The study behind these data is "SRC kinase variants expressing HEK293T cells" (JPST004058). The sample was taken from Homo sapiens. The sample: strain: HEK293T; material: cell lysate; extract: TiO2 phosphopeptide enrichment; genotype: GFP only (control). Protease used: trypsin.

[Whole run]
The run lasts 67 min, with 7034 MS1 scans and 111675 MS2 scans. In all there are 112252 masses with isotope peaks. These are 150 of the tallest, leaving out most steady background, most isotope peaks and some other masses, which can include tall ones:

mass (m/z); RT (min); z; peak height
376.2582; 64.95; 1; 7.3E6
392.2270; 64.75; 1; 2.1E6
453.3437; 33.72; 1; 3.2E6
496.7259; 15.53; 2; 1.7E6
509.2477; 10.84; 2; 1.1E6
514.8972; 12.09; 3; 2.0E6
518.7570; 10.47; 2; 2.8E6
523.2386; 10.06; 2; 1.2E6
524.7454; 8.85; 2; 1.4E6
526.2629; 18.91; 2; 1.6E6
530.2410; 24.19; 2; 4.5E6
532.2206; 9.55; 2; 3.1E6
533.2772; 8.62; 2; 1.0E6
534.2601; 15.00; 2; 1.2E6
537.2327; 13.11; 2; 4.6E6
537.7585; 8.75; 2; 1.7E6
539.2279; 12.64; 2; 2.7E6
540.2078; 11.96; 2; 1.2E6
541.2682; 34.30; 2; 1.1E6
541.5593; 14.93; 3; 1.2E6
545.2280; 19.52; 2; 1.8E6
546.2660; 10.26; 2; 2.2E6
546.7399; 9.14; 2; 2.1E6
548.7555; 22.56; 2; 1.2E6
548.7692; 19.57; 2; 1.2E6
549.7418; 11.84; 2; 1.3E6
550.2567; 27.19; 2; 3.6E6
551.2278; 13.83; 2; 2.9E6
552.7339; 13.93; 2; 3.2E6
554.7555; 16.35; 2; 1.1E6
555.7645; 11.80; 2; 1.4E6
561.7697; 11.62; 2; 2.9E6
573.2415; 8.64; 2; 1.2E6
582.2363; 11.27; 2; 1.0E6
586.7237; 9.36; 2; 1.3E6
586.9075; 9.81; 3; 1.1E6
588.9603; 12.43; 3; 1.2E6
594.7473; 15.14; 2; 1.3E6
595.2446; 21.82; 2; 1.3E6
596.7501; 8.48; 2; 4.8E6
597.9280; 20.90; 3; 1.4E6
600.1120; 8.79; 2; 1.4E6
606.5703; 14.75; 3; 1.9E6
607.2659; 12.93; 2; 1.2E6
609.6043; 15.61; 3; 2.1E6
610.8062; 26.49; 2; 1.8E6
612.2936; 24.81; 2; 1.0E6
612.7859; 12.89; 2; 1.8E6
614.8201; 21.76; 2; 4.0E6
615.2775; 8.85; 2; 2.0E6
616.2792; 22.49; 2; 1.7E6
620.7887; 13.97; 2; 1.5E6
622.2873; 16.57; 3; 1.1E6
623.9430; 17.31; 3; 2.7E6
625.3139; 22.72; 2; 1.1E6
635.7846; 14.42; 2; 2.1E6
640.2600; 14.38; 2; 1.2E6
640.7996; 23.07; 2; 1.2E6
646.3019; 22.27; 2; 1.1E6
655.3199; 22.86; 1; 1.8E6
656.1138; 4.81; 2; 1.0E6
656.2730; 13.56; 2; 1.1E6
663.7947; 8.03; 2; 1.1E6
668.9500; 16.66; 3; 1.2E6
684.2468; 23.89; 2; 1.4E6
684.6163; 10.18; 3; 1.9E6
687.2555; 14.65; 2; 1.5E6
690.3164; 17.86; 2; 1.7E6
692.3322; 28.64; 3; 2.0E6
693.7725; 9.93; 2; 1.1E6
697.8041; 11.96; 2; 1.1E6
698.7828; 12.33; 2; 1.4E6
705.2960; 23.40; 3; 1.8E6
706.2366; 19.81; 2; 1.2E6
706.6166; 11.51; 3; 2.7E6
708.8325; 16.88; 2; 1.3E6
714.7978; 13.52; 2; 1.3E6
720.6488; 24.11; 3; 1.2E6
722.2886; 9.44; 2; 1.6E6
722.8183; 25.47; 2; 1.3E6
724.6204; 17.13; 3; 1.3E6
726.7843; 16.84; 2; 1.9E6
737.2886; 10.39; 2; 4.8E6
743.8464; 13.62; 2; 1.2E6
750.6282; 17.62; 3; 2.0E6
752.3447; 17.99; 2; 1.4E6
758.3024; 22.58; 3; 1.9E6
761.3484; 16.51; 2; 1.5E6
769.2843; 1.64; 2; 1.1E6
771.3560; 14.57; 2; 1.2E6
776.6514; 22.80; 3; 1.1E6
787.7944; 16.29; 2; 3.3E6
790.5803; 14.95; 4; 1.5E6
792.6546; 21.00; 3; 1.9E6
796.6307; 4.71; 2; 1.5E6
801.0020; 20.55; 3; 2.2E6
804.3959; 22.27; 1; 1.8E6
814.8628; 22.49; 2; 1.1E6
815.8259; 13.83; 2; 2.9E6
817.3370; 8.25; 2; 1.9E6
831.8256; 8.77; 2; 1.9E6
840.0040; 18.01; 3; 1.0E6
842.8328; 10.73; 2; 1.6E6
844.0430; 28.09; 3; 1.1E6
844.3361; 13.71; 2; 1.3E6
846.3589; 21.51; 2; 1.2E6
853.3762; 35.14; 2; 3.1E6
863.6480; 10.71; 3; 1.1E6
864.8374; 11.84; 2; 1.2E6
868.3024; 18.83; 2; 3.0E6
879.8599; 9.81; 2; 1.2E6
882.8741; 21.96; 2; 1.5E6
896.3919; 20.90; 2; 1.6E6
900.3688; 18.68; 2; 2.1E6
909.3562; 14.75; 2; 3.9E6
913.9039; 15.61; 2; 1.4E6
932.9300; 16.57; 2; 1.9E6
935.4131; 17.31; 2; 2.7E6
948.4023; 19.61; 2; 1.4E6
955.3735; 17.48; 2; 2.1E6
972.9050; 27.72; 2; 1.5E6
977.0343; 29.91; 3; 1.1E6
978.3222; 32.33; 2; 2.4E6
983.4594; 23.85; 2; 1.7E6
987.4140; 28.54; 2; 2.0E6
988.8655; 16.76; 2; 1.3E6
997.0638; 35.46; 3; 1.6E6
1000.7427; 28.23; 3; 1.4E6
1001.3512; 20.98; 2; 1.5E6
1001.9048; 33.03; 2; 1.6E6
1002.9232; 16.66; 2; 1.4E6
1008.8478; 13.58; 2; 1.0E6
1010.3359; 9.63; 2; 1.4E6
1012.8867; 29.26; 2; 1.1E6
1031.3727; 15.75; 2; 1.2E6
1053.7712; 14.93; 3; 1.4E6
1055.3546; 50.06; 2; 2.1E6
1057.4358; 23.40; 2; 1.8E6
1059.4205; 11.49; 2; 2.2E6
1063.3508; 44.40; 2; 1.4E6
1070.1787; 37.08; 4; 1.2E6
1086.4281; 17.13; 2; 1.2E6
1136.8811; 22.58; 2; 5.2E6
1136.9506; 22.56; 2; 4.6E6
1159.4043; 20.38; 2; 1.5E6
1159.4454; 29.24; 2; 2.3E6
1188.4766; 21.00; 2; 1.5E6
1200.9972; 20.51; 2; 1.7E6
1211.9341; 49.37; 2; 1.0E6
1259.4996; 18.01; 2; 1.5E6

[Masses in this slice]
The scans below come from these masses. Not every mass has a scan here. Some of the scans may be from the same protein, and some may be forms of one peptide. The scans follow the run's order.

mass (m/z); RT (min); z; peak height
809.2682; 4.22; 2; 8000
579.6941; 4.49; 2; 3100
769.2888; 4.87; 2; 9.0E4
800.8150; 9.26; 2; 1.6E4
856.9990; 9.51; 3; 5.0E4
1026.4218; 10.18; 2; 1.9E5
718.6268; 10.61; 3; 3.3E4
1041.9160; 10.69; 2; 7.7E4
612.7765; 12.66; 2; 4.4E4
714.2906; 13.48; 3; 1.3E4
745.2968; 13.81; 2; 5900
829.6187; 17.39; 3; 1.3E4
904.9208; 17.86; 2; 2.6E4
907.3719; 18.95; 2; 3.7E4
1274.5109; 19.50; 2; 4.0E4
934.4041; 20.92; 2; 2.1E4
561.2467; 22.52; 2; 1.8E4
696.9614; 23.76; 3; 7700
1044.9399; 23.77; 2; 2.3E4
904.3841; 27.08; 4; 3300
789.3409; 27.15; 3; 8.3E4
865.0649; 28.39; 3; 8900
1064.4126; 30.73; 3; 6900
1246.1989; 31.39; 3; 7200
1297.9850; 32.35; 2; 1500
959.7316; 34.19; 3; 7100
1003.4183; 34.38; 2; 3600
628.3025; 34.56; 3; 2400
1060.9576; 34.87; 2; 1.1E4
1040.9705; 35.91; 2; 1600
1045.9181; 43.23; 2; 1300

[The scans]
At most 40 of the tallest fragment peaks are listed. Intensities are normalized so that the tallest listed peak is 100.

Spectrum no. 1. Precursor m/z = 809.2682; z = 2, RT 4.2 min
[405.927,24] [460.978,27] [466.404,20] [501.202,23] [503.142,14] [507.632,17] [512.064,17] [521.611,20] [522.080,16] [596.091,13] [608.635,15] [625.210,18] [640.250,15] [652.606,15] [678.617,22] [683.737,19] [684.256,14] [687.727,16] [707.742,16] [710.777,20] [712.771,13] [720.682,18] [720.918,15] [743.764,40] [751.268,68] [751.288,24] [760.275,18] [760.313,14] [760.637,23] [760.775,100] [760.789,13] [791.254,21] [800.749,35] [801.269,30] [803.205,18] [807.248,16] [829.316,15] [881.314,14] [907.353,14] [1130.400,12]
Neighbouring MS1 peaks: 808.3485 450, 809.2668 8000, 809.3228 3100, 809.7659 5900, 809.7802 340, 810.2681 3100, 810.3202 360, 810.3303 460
Likeliest peptide: NEEDEGHS(+79.97)NSS(+79.97)PR
Probability correct: 0.55
Other contenders: NEEDEGHSNS(+79.97)S(+79.97)PR, probability 0.25; NEEDEGHS(+79.97)NS(+79.97)SPR, probability 0.10
Too few site-determining ions to place the modification firmly.
Protein: Heterogeneous nuclear ribonucleoprotein D0 (HNRNPD, Q14103)
Fragment matches (first sequence): [(640.250, "y5"), (687.727, "y11^2"), (760.275, "precursor-H3PO4^2"), (800.749, "precursor-NH3^2"), (807.248, "y6")]

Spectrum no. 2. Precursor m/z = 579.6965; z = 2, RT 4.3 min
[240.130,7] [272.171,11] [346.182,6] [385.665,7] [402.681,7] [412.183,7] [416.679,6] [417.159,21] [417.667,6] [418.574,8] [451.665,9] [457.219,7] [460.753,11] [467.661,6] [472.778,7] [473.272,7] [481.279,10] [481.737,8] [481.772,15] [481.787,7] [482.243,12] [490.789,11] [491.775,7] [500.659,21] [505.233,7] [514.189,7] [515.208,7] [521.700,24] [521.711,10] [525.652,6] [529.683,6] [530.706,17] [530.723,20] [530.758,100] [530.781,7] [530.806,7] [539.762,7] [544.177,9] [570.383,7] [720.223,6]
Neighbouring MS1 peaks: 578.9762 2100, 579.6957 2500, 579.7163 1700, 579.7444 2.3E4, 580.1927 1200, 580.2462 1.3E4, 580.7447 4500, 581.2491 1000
Likeliest peptide: ASS(+79.97)PC(+57.02)HS(+79.97)PR
Probability correct: 0.95
Other contenders: none
Protein: Kinesin-like protein KIF18B (KIF18B, Q86Y91)
Fragment matches: [(272.171, "y2"), (417.159, "y6^2"), (451.665, "y7-H3PO4^2"), (500.659, "y7^2"), (530.706, "precursor-H3PO4^2"), (544.177, "y8^2"), (720.223, "b6")]

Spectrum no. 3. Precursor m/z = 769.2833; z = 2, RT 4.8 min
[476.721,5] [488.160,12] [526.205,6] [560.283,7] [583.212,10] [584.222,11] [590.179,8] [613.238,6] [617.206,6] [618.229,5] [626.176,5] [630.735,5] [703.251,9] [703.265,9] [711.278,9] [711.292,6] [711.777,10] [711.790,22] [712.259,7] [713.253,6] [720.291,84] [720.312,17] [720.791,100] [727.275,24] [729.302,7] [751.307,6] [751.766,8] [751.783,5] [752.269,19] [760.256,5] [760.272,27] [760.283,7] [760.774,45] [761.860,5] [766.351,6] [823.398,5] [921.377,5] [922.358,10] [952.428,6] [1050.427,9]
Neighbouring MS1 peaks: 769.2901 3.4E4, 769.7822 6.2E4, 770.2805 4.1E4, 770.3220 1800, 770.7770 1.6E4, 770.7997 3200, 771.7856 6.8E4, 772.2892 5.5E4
Likeliest peptide: NEEDEGHSNSS(+79.97)PR
Probability correct: 0.55
Other contenders: NEEDEGHS(+79.97)NSSPR, probability 0.30; NEEDEGHSNS(+79.97)SPR, probability 0.15
Too few site-determining ions to place the modification firmly.
Protein: Heterogeneous nuclear ribonucleoprotein D0 (HNRNPD, Q14103)
Fragment matches (first sequence): [(476.721, "y9-H3PO4^2"), (488.160, "b4"), (526.205, "y4"), (583.212, "y10^2"), (617.206, "b5"), (703.251, "y12-H2O^2"), (712.259, "y12^2"), (720.291, "precursor-H3PO4^2"), (720.791, "precursor-H3PO4^2 iso1"), (727.275, "y6"), (760.272, "precursor-H2O^2"), (760.774, "precursor-NH3^2"), (766.351, "y7-H3PO4"), (952.428, "y9-H3PO4")]

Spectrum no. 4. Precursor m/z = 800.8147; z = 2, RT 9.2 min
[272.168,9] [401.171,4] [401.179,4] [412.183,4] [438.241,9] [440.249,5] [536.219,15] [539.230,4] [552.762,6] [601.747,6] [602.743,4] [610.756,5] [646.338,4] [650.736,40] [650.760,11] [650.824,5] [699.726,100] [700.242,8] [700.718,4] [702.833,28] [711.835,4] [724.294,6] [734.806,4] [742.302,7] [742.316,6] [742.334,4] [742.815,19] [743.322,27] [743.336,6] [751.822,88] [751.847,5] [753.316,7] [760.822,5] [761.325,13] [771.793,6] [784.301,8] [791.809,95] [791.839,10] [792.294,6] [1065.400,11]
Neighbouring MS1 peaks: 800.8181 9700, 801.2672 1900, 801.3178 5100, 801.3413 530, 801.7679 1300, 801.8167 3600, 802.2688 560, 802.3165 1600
Likeliest peptide: ERDGQSS(+79.97)PQPS(+79.97)PR
Probability correct: 0.75
Other contenders: ERDGQS(+79.97)SPQPS(+79.97)PR, probability 0.15
Too few site-determining ions to place the modification firmly.
Protein: F-actin-uncapping protein LRRC16A (CARMIL1, Q5VZK9)
Fragment matches (first sequence): [(272.168, "y2"), (401.179, "b3"), (438.241, "y4-H3PO4"), (536.219, "y4"), (742.316, "b7-H3PO4"), (743.322, "y6-H2O"), (751.822, "precursor-H3PO4^2"), (761.325, "y6"), (791.809, "precursor-H2O^2"), (792.294, "precursor-NH3^2"), (1065.400, "b9")]

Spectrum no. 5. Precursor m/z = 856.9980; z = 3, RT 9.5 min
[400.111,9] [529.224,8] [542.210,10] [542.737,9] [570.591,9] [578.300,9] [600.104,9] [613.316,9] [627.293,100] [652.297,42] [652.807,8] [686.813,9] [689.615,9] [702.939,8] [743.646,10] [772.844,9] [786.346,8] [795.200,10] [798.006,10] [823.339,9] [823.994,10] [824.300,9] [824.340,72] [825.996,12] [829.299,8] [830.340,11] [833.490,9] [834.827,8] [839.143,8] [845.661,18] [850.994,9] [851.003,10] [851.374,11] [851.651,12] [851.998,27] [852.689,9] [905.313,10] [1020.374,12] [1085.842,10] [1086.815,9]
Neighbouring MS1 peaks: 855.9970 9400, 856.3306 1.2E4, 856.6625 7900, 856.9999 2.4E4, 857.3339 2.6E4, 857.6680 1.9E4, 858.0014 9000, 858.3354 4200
Likeliest peptide: NEEDEGHSNSS(+79.97)PRHSEAAT(+79.97)AQR
Probability correct: 0.30
Other contenders: NEEDEGHSNSS(+79.97)PRHS(+79.97)EAATAQR, probability 0.20; something unlisted, probability 0.50
Too few site-determining ions to place the modification firmly.
Protein: Heterogeneous nuclear ribonucleoprotein D0 (HNRNPD, Q14103), if the peptide is right
Fragment matches (first sequence): [(652.297, "y11^2"), (686.813, "y12-H3PO4^2"), (823.339, "b15-H3PO4^2"), (824.340, "precursor-H3PO4^3"), (850.994, "precursor-H2O^3")]

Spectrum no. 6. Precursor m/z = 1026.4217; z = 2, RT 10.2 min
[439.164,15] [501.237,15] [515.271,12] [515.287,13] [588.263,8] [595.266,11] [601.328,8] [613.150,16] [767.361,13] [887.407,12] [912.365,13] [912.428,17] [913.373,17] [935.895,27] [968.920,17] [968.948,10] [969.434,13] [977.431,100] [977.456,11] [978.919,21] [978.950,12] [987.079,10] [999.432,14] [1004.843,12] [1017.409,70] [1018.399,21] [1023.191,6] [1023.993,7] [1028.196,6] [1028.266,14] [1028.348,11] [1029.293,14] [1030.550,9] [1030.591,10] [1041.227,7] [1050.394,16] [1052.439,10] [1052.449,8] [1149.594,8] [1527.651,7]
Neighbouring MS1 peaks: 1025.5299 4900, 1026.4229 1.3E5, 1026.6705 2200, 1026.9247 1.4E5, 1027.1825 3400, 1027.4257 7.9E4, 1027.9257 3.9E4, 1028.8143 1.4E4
Likeliest peptide: IDASKNEEDEGHSNSS(+79.97)PR
Probability correct: 0.60
Other contenders: IDASKNEEDEGHS(+79.97)NSSPR, probability 0.15; IDASKNEEDEGHSNS(+79.97)SPR, probability 0.15
Too few site-determining ions to place the modification firmly.
Protein: Heterogeneous nuclear ribonucleoprotein D0 (HNRNPD, Q14103)
Fragment matches (first sequence): [(439.164, "y3"), (515.287, "b5"), (887.407, "b8"), (912.365, "y16^2"), (977.431, "precursor-H3PO4^2"), (1017.409, "precursor-H2O^2"), (1050.394, "y9")]

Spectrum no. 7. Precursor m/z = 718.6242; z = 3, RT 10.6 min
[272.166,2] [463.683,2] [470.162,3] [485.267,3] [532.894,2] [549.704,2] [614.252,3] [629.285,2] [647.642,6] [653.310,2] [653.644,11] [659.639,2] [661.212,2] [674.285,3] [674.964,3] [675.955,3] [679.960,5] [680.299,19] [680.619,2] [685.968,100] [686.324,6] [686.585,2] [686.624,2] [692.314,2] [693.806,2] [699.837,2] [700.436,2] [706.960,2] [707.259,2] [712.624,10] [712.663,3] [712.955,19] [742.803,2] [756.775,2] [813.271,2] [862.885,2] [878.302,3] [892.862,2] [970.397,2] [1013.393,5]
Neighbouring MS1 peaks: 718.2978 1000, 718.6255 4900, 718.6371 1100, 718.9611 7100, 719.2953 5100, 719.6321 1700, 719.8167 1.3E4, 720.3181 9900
Likeliest peptide: KS(+79.97)SSISEEKGDS(+79.97)DDEKPR
Probability correct: 0.40
Other contenders: KSSS(+79.97)ISEEKGDS(+79.97)DDEKPR, probability 0.30; KSS(+79.97)SISEEKGDS(+79.97)DDEKPR, probability 0.25
Too few site-determining ions to place the modification firmly.
Protein: Apoptotic chromatin condensation inducer in the nucleus (ACIN1, Q9UKV3)
Fragment matches (first sequence): [(463.683, "y7^2"), (470.162, "b4"), (485.267, "b5-H3PO4"), (549.704, "y9^2"), (629.285, "y11-H3PO4^2"), (685.968, "precursor-H3PO4^3"), (693.806, "y12-H3PO4^2"), (712.624, "precursor-H2O^3"), (712.955, "precursor-NH3^3"), (742.803, "y12^2"), (813.271, "b14^2"), (892.862, "b16-H3PO4^2"), (1013.393, "y17^2")]

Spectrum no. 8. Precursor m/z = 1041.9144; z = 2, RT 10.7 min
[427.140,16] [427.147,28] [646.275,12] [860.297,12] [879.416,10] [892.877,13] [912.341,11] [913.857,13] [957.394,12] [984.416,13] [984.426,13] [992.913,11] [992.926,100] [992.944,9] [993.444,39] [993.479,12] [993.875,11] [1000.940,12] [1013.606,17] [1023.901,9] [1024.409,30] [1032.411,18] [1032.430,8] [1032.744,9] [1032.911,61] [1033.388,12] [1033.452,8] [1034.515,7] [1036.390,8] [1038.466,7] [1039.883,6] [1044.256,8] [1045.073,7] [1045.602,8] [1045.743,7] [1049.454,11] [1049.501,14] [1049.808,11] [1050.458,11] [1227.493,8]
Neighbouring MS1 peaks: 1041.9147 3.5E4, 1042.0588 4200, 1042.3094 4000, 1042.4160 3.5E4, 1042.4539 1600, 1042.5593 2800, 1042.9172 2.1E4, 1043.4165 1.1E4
Likeliest peptide: KMSGGS(+79.97)TMSSGGGNTNNSNSK
Probability correct: 0.20
Other contenders: KMS(+79.97)GGSTMSSGGGNTNNSNSK, probability 0.15; KMSGGST(+79.97)MSSGGGNTNNSNSK, probability 0.10; KMSGGSTMSS(+79.97)GGGNTNNSNSK, probability 0.05; something unlisted, probability 0.50
Too few site-determining ions to place the modification firmly.
Protein: LIM domain-binding protein 1 (LDB1, Q86U70), if the peptide is right
Fragment matches (first sequence): [(646.275, "y6-NH3"), (860.297, "b8"), (912.341, "y19^2"), (992.926, "precursor-H3PO4^2"), (1032.430, "y11-NH3"), (1032.911, "precursor-H2O^2"), (1033.388, "precursor-NH3^2"), (1049.454, "y11"), (1050.458, "y11 iso1")]

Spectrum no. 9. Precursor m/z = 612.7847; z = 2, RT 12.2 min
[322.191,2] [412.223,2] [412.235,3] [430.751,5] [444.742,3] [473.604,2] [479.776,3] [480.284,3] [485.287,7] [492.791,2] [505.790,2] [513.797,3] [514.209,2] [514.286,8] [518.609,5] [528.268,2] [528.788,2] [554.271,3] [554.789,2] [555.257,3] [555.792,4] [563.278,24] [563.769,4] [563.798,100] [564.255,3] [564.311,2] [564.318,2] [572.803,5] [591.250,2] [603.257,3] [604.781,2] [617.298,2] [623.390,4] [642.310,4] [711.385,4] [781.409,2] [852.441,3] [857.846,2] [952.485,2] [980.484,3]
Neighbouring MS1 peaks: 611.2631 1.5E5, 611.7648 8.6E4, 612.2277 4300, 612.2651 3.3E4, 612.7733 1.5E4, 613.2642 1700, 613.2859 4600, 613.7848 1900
Likeliest peptide: RLSQPES(+79.97)AEK
Probability correct: 0.90
Other contenders: none
Protein: Apoptotic chromatin condensation inducer in the nucleus (ACIN1, Q9UKV3)
Fragment matches: [(485.287, "b4"), (563.798, "precursor-H3PO4^2"), (564.318, "b5-H2O"), (642.310, "y6-H3PO4"), (711.385, "b6"), (980.484, "b9-H3PO4")]

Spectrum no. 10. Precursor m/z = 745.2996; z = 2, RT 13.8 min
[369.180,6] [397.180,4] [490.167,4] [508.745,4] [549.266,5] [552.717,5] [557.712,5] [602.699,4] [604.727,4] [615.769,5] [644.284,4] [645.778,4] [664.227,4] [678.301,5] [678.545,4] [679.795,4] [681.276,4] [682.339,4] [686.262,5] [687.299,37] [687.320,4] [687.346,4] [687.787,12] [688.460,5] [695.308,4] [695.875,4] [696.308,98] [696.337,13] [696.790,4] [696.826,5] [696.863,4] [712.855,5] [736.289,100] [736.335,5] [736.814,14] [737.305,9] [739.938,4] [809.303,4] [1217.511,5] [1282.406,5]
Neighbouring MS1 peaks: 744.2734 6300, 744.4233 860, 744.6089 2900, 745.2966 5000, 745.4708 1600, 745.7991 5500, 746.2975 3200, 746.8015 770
Likeliest peptide: EMDNS(+79.97)QREC(+57.02)IK
Probability correct: 0.90
Other contenders: none
Protein: Serine-protein kinase ATM (ATM, Q13315)
Fragment matches: [(490.167, "b4"), (508.745, "y8-H3PO4^2"), (549.266, "y4"), (696.308, "precursor-H3PO4^2"), (736.289, "precursor-H2O^2")]

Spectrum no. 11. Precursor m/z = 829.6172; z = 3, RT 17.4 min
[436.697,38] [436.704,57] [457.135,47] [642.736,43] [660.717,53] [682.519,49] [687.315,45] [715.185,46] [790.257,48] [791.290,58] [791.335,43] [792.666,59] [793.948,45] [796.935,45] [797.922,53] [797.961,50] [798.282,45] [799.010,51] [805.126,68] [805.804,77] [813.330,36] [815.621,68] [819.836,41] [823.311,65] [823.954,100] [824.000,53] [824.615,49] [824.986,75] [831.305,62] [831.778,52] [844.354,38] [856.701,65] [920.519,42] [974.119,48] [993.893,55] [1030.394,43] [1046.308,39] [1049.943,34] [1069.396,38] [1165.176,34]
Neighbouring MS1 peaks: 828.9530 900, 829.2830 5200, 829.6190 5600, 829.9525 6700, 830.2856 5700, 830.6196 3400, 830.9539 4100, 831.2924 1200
Likeliest peptide: unidentified

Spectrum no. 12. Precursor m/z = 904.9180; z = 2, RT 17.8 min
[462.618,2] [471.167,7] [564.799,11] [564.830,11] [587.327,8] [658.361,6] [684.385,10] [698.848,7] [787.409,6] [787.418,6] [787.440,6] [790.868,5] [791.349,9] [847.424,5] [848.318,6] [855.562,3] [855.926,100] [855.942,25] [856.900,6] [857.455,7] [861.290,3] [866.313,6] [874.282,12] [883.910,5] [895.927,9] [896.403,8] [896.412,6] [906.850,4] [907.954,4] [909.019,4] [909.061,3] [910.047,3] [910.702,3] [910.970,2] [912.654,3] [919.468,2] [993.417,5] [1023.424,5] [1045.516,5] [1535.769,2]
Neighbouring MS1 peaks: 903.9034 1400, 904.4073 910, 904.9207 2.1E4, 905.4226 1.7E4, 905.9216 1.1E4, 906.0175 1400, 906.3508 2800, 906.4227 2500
Likeliest peptide: LNSEAS(+79.97)PSREAINGQR
Probability correct: 0.50
Other contenders: LNSEASPS(+79.97)REAINGQR, probability 0.35
Too few site-determining ions to place the modification firmly.
Protein: Chromatin assembly factor 1 subunit A (CHAF1A, Q13111)
Fragment matches (first sequence): [(587.327, "y5"), (658.361, "y6"), (698.848, "y13-H3PO4^2"), (787.409, "y7"), (791.349, "y14^2"), (848.318, "b8-H2O"), (855.926, "precursor-H3PO4^2"), (866.313, "b8"), (895.927, "precursor-H2O^2"), (896.403, "precursor-NH3^2")]

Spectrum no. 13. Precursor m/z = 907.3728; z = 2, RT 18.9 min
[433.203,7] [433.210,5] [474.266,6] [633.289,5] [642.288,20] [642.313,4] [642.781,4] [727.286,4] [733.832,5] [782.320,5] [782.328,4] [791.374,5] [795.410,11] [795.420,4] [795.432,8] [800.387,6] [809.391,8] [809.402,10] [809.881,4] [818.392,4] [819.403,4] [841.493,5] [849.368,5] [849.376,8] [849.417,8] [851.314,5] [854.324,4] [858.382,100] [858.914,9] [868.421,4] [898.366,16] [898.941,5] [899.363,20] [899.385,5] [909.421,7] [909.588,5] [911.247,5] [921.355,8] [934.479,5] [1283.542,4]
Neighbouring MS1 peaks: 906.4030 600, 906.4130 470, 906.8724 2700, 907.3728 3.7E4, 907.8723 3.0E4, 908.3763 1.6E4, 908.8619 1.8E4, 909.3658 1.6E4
Likeliest peptide: SYIS(+79.97)PHSS(+79.97)PSHTPTR
Probability correct: 0.65
Other contenders: SYIS(+79.97)PHS(+79.97)SPSHTPTR, probability 0.20; something unlisted, probability 0.15
Too few site-determining ions to place the modification firmly.
Protein: Autophagy-related protein 2 homolog B (ATG2B, Q96BY7)
Fragment matches (first sequence): [(433.210, "b4-H3PO4"), (474.266, "y4"), (782.320, "y13^2"), (795.410, "y7"), (858.382, "precursor-H3PO4^2"), (898.366, "precursor-H2O^2"), (921.355, "b8-H3PO4"), (1283.542, "y11")]

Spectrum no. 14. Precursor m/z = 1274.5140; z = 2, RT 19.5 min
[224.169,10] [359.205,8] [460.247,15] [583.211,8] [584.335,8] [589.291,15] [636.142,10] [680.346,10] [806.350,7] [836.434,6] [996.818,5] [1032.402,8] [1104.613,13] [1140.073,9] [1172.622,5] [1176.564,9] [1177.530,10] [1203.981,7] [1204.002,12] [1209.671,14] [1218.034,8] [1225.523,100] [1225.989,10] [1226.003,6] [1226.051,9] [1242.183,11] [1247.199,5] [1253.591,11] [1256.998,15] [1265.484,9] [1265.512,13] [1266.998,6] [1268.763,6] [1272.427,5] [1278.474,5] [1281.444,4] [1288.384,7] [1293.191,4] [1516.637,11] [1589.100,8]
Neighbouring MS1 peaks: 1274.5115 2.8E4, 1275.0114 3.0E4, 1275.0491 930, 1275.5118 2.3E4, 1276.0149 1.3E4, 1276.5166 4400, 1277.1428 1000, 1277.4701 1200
Likeliest peptide: AAKLS(+79.97)EGS(+79.97)QPAEEEEDQETPSR
Probability correct: 0.60
Other contenders: something unlisted, probability 0.40
Protein: Apoptotic chromatin condensation inducer in the nucleus (ACIN1, Q9UKV3), if the peptide is right
Fragment matches: [(359.205, "y3"), (460.247, "y4"), (589.291, "y5"), (806.350, "b8-H3PO4"), (1225.523, "precursor-H3PO4^2"), (1265.512, "precursor-H2O^2"), (1516.637, "y13")]

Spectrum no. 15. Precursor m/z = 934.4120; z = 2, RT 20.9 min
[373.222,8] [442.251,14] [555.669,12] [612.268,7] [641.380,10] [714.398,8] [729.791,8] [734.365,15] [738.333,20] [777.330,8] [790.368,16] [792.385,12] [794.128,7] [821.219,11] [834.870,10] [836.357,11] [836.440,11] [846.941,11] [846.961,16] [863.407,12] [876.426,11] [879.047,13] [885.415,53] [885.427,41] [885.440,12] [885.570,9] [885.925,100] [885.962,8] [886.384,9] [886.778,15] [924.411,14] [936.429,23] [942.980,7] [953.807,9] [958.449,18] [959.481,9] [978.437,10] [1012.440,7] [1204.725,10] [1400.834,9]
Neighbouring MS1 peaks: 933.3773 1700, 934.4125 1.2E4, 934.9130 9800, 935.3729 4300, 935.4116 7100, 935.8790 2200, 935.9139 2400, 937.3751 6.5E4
Likeliest peptide: AGAPLGRS(+79.97)PAPDSAS(+79.97)PTR
Probability correct: 0.70
Other contenders: AGAPLGRS(+79.97)PAPDS(+79.97)ASPTR, probability 0.15
Too few site-determining ions to place the modification firmly.
Protein: T-box transcription factor TBX2 (TBX2, Q13207)
Fragment matches (first sequence): [(373.222, "y3"), (442.251, "y4-H3PO4"), (729.791, "y13^2"), (777.330, "y14-H2O^2"), (790.368, "b8"), (834.870, "y15^2"), (885.415, "precursor-H3PO4^2"), (958.449, "b10")]

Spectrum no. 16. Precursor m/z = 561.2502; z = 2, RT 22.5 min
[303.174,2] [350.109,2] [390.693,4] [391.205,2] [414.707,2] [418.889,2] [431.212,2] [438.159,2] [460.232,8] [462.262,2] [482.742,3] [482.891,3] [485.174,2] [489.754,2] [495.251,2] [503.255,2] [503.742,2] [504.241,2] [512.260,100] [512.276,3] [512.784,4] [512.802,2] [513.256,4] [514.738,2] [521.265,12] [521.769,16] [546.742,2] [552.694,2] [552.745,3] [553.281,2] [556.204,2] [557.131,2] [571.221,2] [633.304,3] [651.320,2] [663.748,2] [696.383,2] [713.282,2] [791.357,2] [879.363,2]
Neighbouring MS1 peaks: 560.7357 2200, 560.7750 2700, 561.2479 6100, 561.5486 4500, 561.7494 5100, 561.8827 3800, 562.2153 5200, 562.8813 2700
Likeliest peptide: SRFS(+79.97)GGFGAR
Probability correct: 0.35
Other contenders: S(+79.97)RFSGGFGAR, probability 0.10; something unlisted, probability 0.55
Too few site-determining ions to place the modification firmly.
Protein: ATP-dependent RNA helicase DDX3X (DDX3X, O00571), if the peptide is right
Fragment matches (first sequence): [(303.174, "y3"), (390.693, "y8-H3PO4^2"), (391.205, "b3"), (460.232, "b4-H3PO4"), (512.260, "precursor-H3PO4^2"), (552.745, "precursor-NH3^2"), (633.304, "y7-H3PO4"), (713.282, "y7-H2O")]

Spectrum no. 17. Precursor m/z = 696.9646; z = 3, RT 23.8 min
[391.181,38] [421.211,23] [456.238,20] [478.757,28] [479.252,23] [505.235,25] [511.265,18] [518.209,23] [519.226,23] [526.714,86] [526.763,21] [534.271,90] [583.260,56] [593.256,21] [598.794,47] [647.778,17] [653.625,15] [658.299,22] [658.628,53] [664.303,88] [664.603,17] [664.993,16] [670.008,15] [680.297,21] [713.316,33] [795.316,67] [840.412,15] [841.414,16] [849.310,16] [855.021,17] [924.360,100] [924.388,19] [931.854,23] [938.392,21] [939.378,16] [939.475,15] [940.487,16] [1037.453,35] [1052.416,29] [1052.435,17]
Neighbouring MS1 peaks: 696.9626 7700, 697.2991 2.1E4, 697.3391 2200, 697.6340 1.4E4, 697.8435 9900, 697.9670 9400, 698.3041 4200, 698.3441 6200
Likeliest peptide: LIKDDAS(+79.97)DVQEDSAMEDK
Probability correct: 0.90
Other contenders: none
Protein: E3 ubiquitin-protein ligase DZIP3 (DZIP3, Q86Y13)
Fragment matches: [(391.181, "y3"), (518.209, "y9-NH3^2"), (519.226, "b9^2"), (526.714, "y9^2"), (534.271, "b10-H3PO4^2"), (583.260, "b10^2"), (593.256, "y5"), (598.794, "b11-H3PO4^2"), (647.778, "b11^2"), (664.303, "precursor-H3PO4^3"), (680.297, "y6"), (795.316, "y7"), (840.412, "b8-H3PO4"), (924.360, "y8"), (931.854, "y16^2"), (938.392, "b8"), (939.475, "b9-H3PO4"), (940.487, "b9-H3PO4 iso1"), (1037.453, "b9"), (1052.416, "y9")]

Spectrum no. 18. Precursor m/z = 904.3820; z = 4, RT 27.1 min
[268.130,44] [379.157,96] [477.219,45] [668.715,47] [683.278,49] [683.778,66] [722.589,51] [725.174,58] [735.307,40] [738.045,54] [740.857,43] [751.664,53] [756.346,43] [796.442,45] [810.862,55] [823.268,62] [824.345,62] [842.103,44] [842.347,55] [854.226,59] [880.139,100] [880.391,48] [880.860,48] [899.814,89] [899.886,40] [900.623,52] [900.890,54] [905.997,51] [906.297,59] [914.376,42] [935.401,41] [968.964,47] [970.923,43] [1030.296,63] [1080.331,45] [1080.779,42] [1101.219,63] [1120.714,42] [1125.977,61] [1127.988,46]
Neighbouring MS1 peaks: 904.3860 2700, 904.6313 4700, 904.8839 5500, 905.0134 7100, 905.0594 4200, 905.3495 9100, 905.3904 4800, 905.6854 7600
Likeliest peptide: YSQPATSTHS(+79.97)PQPDPLPC(+57.02)SAVAPS(+79.97)PGSDSHHGGK
Probability correct: 0.15
Other contenders: YSQPATSTHS(+79.97)PQPDPLPC(+57.02)SAVAPSPGSDS(+79.97)HHGGK, probability 0.10; YSQPATSTHS(+79.97)PQPDPLPC(+57.02)SAVAPSPGS(+79.97)DSHHGGK, probability 0.05; YSQPATSTHS(+79.97)PQPDPLPC(+57.02)S(+79.97)AVAPSPGSDSHHGGK, probability 0.05; something unlisted, probability 0.65
Too few site-determining ions to place the modification firmly.
Protein: Homeobox protein Hox-A5 (HOXA5, P20719), if the peptide is right
Fragment matches (first sequence): [(379.157, "b3"), (683.278, "b12^2"), (683.778, "b12^2 iso1"), (899.886, "precursor-H2O^4"), (914.376, "y18^2"), (970.923, "y19^2")]

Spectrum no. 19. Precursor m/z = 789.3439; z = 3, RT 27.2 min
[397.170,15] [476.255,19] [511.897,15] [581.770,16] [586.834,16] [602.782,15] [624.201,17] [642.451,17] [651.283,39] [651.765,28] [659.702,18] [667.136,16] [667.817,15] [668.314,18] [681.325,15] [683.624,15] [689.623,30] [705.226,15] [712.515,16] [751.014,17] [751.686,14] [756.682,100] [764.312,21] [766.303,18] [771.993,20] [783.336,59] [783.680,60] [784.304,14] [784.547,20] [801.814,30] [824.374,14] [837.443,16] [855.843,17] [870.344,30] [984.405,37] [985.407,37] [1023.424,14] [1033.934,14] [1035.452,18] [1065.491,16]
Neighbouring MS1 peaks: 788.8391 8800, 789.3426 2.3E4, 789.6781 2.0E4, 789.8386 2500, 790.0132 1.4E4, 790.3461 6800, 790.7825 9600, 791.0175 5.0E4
Likeliest peptide: EAVVDLHADDSRIS(+79.97)EDETER
Probability correct: 0.45
Other contenders: EAVVDLHADDSRISEDET(+79.97)ER, probability 0.30; EAVVDLHADDS(+79.97)RISEDETER, probability 0.15
Too few site-determining ions to place the modification firmly.
Protein: Apoptotic chromatin condensation inducer in the nucleus (ACIN1, Q9UKV3)
Fragment matches (first sequence): [(651.283, "y10^2"), (756.682, "precursor-H3PO4^3"), (766.303, "y12^2"), (783.336, "precursor-H2O^3"), (783.680, "precursor-NH3^3"), (801.814, "y13^2"), (870.344, "y14^2"), (984.405, "y16^2"), (1023.424, "b18-NH3^2"), (1033.934, "y17^2"), (1065.491, "b10")]

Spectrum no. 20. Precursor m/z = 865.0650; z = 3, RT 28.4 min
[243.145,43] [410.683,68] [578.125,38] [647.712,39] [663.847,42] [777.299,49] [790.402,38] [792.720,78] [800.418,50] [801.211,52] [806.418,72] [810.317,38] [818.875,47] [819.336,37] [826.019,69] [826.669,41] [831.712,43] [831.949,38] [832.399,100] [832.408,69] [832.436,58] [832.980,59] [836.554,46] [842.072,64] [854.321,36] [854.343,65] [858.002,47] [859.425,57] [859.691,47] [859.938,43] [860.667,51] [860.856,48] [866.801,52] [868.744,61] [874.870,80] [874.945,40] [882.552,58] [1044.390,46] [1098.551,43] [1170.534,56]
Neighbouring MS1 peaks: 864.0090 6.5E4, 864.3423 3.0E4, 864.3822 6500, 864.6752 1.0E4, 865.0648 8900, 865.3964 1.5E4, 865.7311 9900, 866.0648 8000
Likeliest peptide: AGAPLGRS(+79.97)PAPDSAS(+79.97)PTRLTEPER
Probability correct: 0.15
Other contenders: AGAPLGRS(+79.97)PAPDS(+79.97)ASPTRLTEPER, probability 0.05; AGAPLGRS(+79.97)PAPDSASPTRLT(+79.97)EPER, probability 0.05; something unlisted, probability 0.75
Too few site-determining ions to place the modification firmly.
Protein: T-box transcription factor TBX2 (TBX2, Q13207), if the peptide is right
Fragment matches (first sequence): [(832.408, "precursor-H3PO4^3"), (1170.534, "b12")]

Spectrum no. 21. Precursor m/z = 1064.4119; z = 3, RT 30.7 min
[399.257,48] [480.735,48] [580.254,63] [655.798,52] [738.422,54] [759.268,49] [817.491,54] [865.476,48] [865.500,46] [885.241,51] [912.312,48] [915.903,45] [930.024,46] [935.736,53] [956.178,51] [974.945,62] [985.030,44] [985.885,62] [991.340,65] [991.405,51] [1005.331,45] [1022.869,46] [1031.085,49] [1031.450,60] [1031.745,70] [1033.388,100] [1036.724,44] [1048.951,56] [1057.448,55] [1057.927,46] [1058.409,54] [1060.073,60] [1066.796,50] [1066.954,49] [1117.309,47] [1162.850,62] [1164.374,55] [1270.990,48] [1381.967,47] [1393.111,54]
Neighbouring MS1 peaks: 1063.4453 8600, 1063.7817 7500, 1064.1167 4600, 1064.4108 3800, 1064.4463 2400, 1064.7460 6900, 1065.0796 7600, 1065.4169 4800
Likeliest peptide: LWAQDGS(+79.97)EDEPPKDS(+79.97)DGEDPETAAVGC(+57.02)R
Probability correct: 0.30
Other contenders: LWAQDGSEDEPPKDS(+79.97)DGEDPET(+79.97)AAVGC(+57.02)R, probability 0.25; LWAQDGS(+79.97)EDEPPKDSDGEDPET(+79.97)AAVGC(+57.02)R, probability 0.05; something unlisted, probability 0.40
Too few site-determining ions to place the modification firmly.
Protein: Sterile alpha motif domain-containing protein 11 (SAMD11, Q96NU1), if the peptide is right
Fragment matches (first sequence): [(480.735, "y9^2"), (1031.745, "precursor-H3PO4^3"), (1058.409, "precursor-H2O^3")]

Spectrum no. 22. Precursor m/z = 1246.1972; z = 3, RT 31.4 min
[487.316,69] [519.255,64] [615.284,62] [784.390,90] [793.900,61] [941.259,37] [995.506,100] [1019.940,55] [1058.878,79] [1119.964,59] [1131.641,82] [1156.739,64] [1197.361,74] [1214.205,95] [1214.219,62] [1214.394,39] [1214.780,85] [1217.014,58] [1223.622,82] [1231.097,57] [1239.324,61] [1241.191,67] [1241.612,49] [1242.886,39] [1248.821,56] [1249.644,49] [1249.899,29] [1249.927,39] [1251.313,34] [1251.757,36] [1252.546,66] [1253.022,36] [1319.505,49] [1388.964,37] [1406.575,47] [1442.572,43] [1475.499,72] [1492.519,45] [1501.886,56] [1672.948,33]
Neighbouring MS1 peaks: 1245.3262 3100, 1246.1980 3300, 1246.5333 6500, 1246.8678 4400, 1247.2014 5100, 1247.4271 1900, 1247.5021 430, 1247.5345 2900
Likeliest peptide: none found

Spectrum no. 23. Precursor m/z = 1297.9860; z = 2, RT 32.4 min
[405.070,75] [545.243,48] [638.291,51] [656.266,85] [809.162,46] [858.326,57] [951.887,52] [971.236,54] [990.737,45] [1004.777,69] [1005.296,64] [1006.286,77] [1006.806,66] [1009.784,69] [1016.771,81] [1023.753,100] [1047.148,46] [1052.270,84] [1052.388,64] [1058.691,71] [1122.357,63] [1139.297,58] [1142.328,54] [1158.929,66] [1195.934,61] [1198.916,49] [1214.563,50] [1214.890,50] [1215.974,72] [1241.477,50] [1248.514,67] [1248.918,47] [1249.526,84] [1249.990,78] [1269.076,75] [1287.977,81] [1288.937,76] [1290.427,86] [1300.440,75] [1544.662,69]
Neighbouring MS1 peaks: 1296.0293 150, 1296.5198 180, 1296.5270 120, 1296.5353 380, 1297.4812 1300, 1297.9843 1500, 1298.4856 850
Likeliest peptide: unknown

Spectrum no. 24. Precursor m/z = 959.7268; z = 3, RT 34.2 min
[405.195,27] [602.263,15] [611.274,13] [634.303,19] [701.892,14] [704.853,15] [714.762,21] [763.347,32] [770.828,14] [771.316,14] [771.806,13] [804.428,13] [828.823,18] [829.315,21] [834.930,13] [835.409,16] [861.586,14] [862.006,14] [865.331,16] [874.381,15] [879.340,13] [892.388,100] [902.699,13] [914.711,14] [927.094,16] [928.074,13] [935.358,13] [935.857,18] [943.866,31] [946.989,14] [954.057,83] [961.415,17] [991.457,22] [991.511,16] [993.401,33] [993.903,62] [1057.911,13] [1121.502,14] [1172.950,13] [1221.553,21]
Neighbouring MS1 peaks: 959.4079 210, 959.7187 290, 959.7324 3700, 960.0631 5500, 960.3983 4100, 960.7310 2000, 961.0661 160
Likeliest peptide: TATDS(+79.97)DERIDDEIDTEVEETQEEK
Probability correct: 0.40
Other contenders: T(+79.97)ATDSDERIDDEIDTEVEETQEEK, probability 0.35; TAT(+79.97)DSDERIDDEIDTEVEETQEEK, probability 0.15
Too few site-determining ions to place the modification firmly.
Protein: Zinc finger CCCH domain-containing protein 8 (ZC3H8, Q8N5P1)
Fragment matches (first sequence): [(405.195, "y3"), (602.263, "y10-H2O^2"), (611.274, "y10^2"), (634.303, "y5"), (714.762, "b12^2"), (763.347, "y6"), (771.316, "b13^2"), (828.823, "b14^2"), (874.381, "y7-H2O"), (879.340, "b15^2"), (892.388, "y7"), (935.358, "b16-NH3^2"), (935.857, "b16-NH3^2 iso1"), (943.866, "b16^2"), (954.057, "precursor-NH3^3"), (961.415, "y16^2"), (991.457, "y8"), (993.401, "b17^2"), (993.903, "b17^2 iso1"), (1057.911, "b18^2"), (1172.950, "b20^2"), (1221.553, "y10")]

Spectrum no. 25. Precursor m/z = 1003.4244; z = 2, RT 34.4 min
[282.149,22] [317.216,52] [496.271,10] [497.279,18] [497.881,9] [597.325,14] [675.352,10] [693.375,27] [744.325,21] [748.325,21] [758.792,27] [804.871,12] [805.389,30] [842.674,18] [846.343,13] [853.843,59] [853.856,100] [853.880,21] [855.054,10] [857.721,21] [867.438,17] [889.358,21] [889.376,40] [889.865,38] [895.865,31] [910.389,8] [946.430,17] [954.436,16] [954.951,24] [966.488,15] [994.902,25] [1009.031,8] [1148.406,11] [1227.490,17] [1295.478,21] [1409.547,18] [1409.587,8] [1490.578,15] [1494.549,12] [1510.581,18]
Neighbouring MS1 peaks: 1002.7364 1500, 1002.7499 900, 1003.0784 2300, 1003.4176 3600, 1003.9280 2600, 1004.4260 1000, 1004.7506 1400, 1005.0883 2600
Likeliest peptide: EVAPVTNFSDS(+79.97)DDTMVAK
Probability correct: 0.40
Other contenders: EVAPVTNFS(+79.97)DSDDTMVAK, probability 0.40; EVAPVTNFSDSDDT(+79.97)MVAK, probability 0.10
Too few site-determining ions to place the modification firmly.
Protein: G patch domain-containing protein 2-like (GPATCH2L, Q9NWQ4)
Fragment matches (first sequence): [(282.149, "b3-H2O"), (317.216, "y3"), (496.271, "b5"), (597.325, "b6"), (804.871, "y15-H3PO4^2"), (853.856, "y15^2"), (889.376, "y16^2"), (954.436, "precursor-H3PO4^2"), (994.902, "precursor-NH3^2"), (1148.406, "y10"), (1227.490, "b11"), (1295.478, "y11"), (1409.547, "y12"), (1510.581, "y13")]

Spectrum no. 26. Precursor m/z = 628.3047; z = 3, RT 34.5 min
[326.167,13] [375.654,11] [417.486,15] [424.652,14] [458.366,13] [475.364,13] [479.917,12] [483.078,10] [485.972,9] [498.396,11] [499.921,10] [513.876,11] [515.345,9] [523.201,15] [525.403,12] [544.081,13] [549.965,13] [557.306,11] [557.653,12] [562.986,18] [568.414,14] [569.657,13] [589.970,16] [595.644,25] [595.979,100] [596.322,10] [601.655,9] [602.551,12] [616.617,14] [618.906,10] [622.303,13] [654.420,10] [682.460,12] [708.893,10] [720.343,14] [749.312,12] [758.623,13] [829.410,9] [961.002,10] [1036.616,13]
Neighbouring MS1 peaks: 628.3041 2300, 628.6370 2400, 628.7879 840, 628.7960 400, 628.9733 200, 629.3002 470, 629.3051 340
Likeliest peptide: RARS(+79.97)ES(+79.97)PQEALLLPR
Probability correct: 0.60
Other contenders: something unlisted, probability 0.40
Protein: Sterile alpha motif domain-containing protein 11 (SAMD11, Q96NU1), if the peptide is right
Fragment matches: [(595.644, "precursor-H3PO4^3"), (622.303, "precursor-H2O^3"), (682.460, "y6"), (749.312, "b6-H3PO4"), (1036.616, "y9")]

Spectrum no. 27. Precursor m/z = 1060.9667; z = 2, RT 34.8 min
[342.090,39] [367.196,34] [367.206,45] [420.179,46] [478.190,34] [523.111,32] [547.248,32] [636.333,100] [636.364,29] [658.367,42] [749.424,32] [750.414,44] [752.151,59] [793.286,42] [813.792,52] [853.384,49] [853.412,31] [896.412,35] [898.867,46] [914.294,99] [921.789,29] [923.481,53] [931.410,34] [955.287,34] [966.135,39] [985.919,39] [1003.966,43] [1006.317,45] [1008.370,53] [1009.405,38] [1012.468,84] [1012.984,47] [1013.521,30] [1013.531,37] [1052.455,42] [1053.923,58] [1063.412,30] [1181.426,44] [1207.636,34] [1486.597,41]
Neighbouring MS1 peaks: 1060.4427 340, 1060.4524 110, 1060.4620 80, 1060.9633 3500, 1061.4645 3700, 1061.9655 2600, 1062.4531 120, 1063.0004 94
Likeliest peptide: SFENS(+79.97)PGDLGNSSLPTAGYK
Probability correct: 0.85
Other contenders: something unlisted, probability 0.15
Protein: Protein AF-10 (MLLT10, P55197)
Fragment matches: [(367.196, "y3"), (478.190, "b4"), (636.333, "y6"), (749.424, "y7"), (914.294, "b8"), (923.481, "y9"), (1052.455, "precursor-NH3^2"), (1181.426, "b11-NH3"), (1207.636, "y12")]

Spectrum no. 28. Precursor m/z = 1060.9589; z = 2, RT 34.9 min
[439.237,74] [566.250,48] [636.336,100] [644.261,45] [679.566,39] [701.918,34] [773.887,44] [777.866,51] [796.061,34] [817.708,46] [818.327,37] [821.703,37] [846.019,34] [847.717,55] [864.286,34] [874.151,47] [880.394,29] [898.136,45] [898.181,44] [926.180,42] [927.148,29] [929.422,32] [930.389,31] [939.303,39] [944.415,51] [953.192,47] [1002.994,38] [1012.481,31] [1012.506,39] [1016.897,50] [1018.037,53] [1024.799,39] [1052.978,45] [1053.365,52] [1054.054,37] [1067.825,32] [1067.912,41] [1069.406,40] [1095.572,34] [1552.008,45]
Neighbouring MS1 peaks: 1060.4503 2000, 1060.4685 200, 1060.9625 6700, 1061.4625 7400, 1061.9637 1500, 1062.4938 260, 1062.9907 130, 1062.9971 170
Likeliest peptide: SFENSPGDLGNSS(+79.97)LPTAGYK
Probability correct: 0.20
Other contenders: SFENSPGDLGNS(+79.97)SLPTAGYK, probability 0.20; SFENS(+79.97)PGDLGNSSLPTAGYK, probability 0.10; S(+79.97)FENSPGDLGNSSLPTAGYK, probability 0.05; something unlisted, probability 0.45
Too few site-determining ions to place the modification firmly.
Protein: Protein AF-10 (MLLT10, P55197), if the peptide is right
Fragment matches (first sequence): [(636.336, "y6"), (644.261, "b6-H2O"), (930.389, "b9-NH3")]

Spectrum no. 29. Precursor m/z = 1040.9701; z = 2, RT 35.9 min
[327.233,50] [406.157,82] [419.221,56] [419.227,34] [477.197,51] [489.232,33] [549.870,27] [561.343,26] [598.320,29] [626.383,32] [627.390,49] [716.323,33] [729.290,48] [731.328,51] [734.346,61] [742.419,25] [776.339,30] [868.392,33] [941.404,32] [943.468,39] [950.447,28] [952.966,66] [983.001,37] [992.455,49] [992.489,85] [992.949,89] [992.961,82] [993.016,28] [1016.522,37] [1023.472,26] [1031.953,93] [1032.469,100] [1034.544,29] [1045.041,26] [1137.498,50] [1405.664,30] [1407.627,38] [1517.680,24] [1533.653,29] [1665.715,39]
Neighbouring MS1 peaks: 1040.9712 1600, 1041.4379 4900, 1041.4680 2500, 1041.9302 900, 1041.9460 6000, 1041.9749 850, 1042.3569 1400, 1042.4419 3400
Likeliest peptide: SLAFEEGSQSTTIS(+79.97)SLSEK
Probability correct: 0.30
Other contenders: SLAFEEGSQSTTISS(+79.97)LSEK, probability 0.20; SLAFEEGSQS(+79.97)TTISSLSEK, probability 0.10; SLAFEEGSQSTTISSLS(+79.97)EK, probability 0.10; something unlisted, probability 0.30
Too few site-determining ions to place the modification firmly.
Protein: Serine-protein kinase ATM (ATM, Q13315), if the peptide is right
Fragment matches (first sequence): [(419.227, "b4"), (477.197, "internal AFEE"), (716.323, "b7-H2O"), (734.346, "b7"), (1031.953, "precursor-H2O^2"), (1032.469, "precursor-NH3^2"), (1034.544, "y10-H3PO4"), (1137.498, "b11"), (1533.653, "y14")]

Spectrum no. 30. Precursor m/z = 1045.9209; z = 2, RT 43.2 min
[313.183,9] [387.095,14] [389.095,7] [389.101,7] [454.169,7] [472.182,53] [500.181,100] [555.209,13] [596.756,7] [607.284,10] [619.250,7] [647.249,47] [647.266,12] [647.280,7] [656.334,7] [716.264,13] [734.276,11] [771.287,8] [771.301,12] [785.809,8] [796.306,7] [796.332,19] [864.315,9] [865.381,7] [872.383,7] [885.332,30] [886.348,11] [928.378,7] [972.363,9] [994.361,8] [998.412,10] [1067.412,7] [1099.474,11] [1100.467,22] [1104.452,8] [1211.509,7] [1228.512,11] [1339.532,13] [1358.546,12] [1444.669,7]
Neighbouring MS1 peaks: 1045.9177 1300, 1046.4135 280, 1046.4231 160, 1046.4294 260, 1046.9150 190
Likeliest peptide: no reliable match

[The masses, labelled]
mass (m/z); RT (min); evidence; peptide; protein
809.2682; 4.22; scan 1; NEEDEGHS(+79.97)NSS(+79.97)PR (site uncertain); HNRNPD
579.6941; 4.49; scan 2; ASS(+79.97)PC(+57.02)HS(+79.97)PR; KIF18B
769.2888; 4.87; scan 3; NEEDEGHSNSS(+79.97)PR (site uncertain); HNRNPD
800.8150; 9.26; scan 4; ERDGQSS(+79.97)PQPS(+79.97)PR (site uncertain); CARMIL1
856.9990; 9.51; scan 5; NEEDEGHSNSS(+79.97)PRHSEAAT(+79.97)AQR (only a guess); HNRNPD, if the peptide is right
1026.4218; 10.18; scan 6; IDASKNEEDEGHSNSS(+79.97)PR (site uncertain); HNRNPD
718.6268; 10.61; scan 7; KS(+79.97)SSISEEKGDS(+79.97)DDEKPR (site uncertain); ACIN1
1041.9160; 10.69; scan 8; KMSGGS(+79.97)TMSSGGGNTNNSNSK (only a guess); LDB1, if the peptide is right
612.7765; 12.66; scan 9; RLSQPES(+79.97)AEK; ACIN1
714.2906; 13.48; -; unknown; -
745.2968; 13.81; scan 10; EMDNS(+79.97)QREC(+57.02)IK; ATM
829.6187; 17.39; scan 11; unknown; -
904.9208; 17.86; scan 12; LNSEAS(+79.97)PSREAINGQR (site uncertain); CHAF1A
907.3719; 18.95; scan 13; SYIS(+79.97)PHSS(+79.97)PSHTPTR (site uncertain); ATG2B
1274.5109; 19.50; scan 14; AAKLS(+79.97)EGS(+79.97)QPAEEEEDQETPSR (uncertain); ACIN1, if the peptide is right
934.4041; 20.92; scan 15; AGAPLGRS(+79.97)PAPDSAS(+79.97)PTR (site uncertain); TBX2
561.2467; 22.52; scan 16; SRFS(+79.97)GGFGAR (only a guess); DDX3X, if the peptide is right
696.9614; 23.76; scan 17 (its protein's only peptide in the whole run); LIKDDAS(+79.97)DVQEDSAMEDK; DZIP3 (rests on one peptide)
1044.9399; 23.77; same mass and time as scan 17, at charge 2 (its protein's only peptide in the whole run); LIKDDAS(+79.97)DVQEDSAMEDK; DZIP3 (rests on one peptide)
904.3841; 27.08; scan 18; YSQPATSTHS(+79.97)PQPDPLPC(+57.02)SAVAPS(+79.97)PGSDSHHGGK (only a guess); HOXA5, if the peptide is right
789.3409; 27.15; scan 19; EAVVDLHADDSRIS(+79.97)EDETER (site uncertain); ACIN1
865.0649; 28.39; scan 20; AGAPLGRS(+79.97)PAPDSAS(+79.97)PTRLTEPER (only a guess); TBX2, if the peptide is right
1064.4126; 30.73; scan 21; LWAQDGS(+79.97)EDEPPKDS(+79.97)DGEDPETAAVGC(+57.02)R (only a guess); SAMD11, if the peptide is right
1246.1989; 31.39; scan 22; unknown; -
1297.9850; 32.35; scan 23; unknown; -
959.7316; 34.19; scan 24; TATDS(+79.97)DERIDDEIDTEVEETQEEK (site uncertain); ZC3H8
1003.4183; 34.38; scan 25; EVAPVTNFSDS(+79.97)DDTMVAK (site uncertain); GPATCH2L
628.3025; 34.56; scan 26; RARS(+79.97)ES(+79.97)PQEALLLPR (uncertain); SAMD11, if the peptide is right
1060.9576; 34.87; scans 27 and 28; SFENS(+79.97)PGDLGNSSLPTAGYK; MLLT10
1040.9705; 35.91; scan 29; SLAFEEGSQSTTIS(+79.97)SLSEK (only a guess); ATM, if the peptide is right
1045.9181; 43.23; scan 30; unknown; -

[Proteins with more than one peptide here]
- Scans 1, 3 and 6: 2 peptides of Heterogeneous nuclear ribonucleoprotein D0 (HNRNPD, Q14103). These scans cover residues 68-85 of its 355 residues. Scan 5 may belong here too.
- Scans 7, 9 and 19: 3 peptides of Apoptotic chromatin condensation inducer in the nucleus (ACIN1, Q9UKV3). These scans cover residues 205-222, 708-717 and 885-904 of its 1341 residues. Scan 14 may belong here too.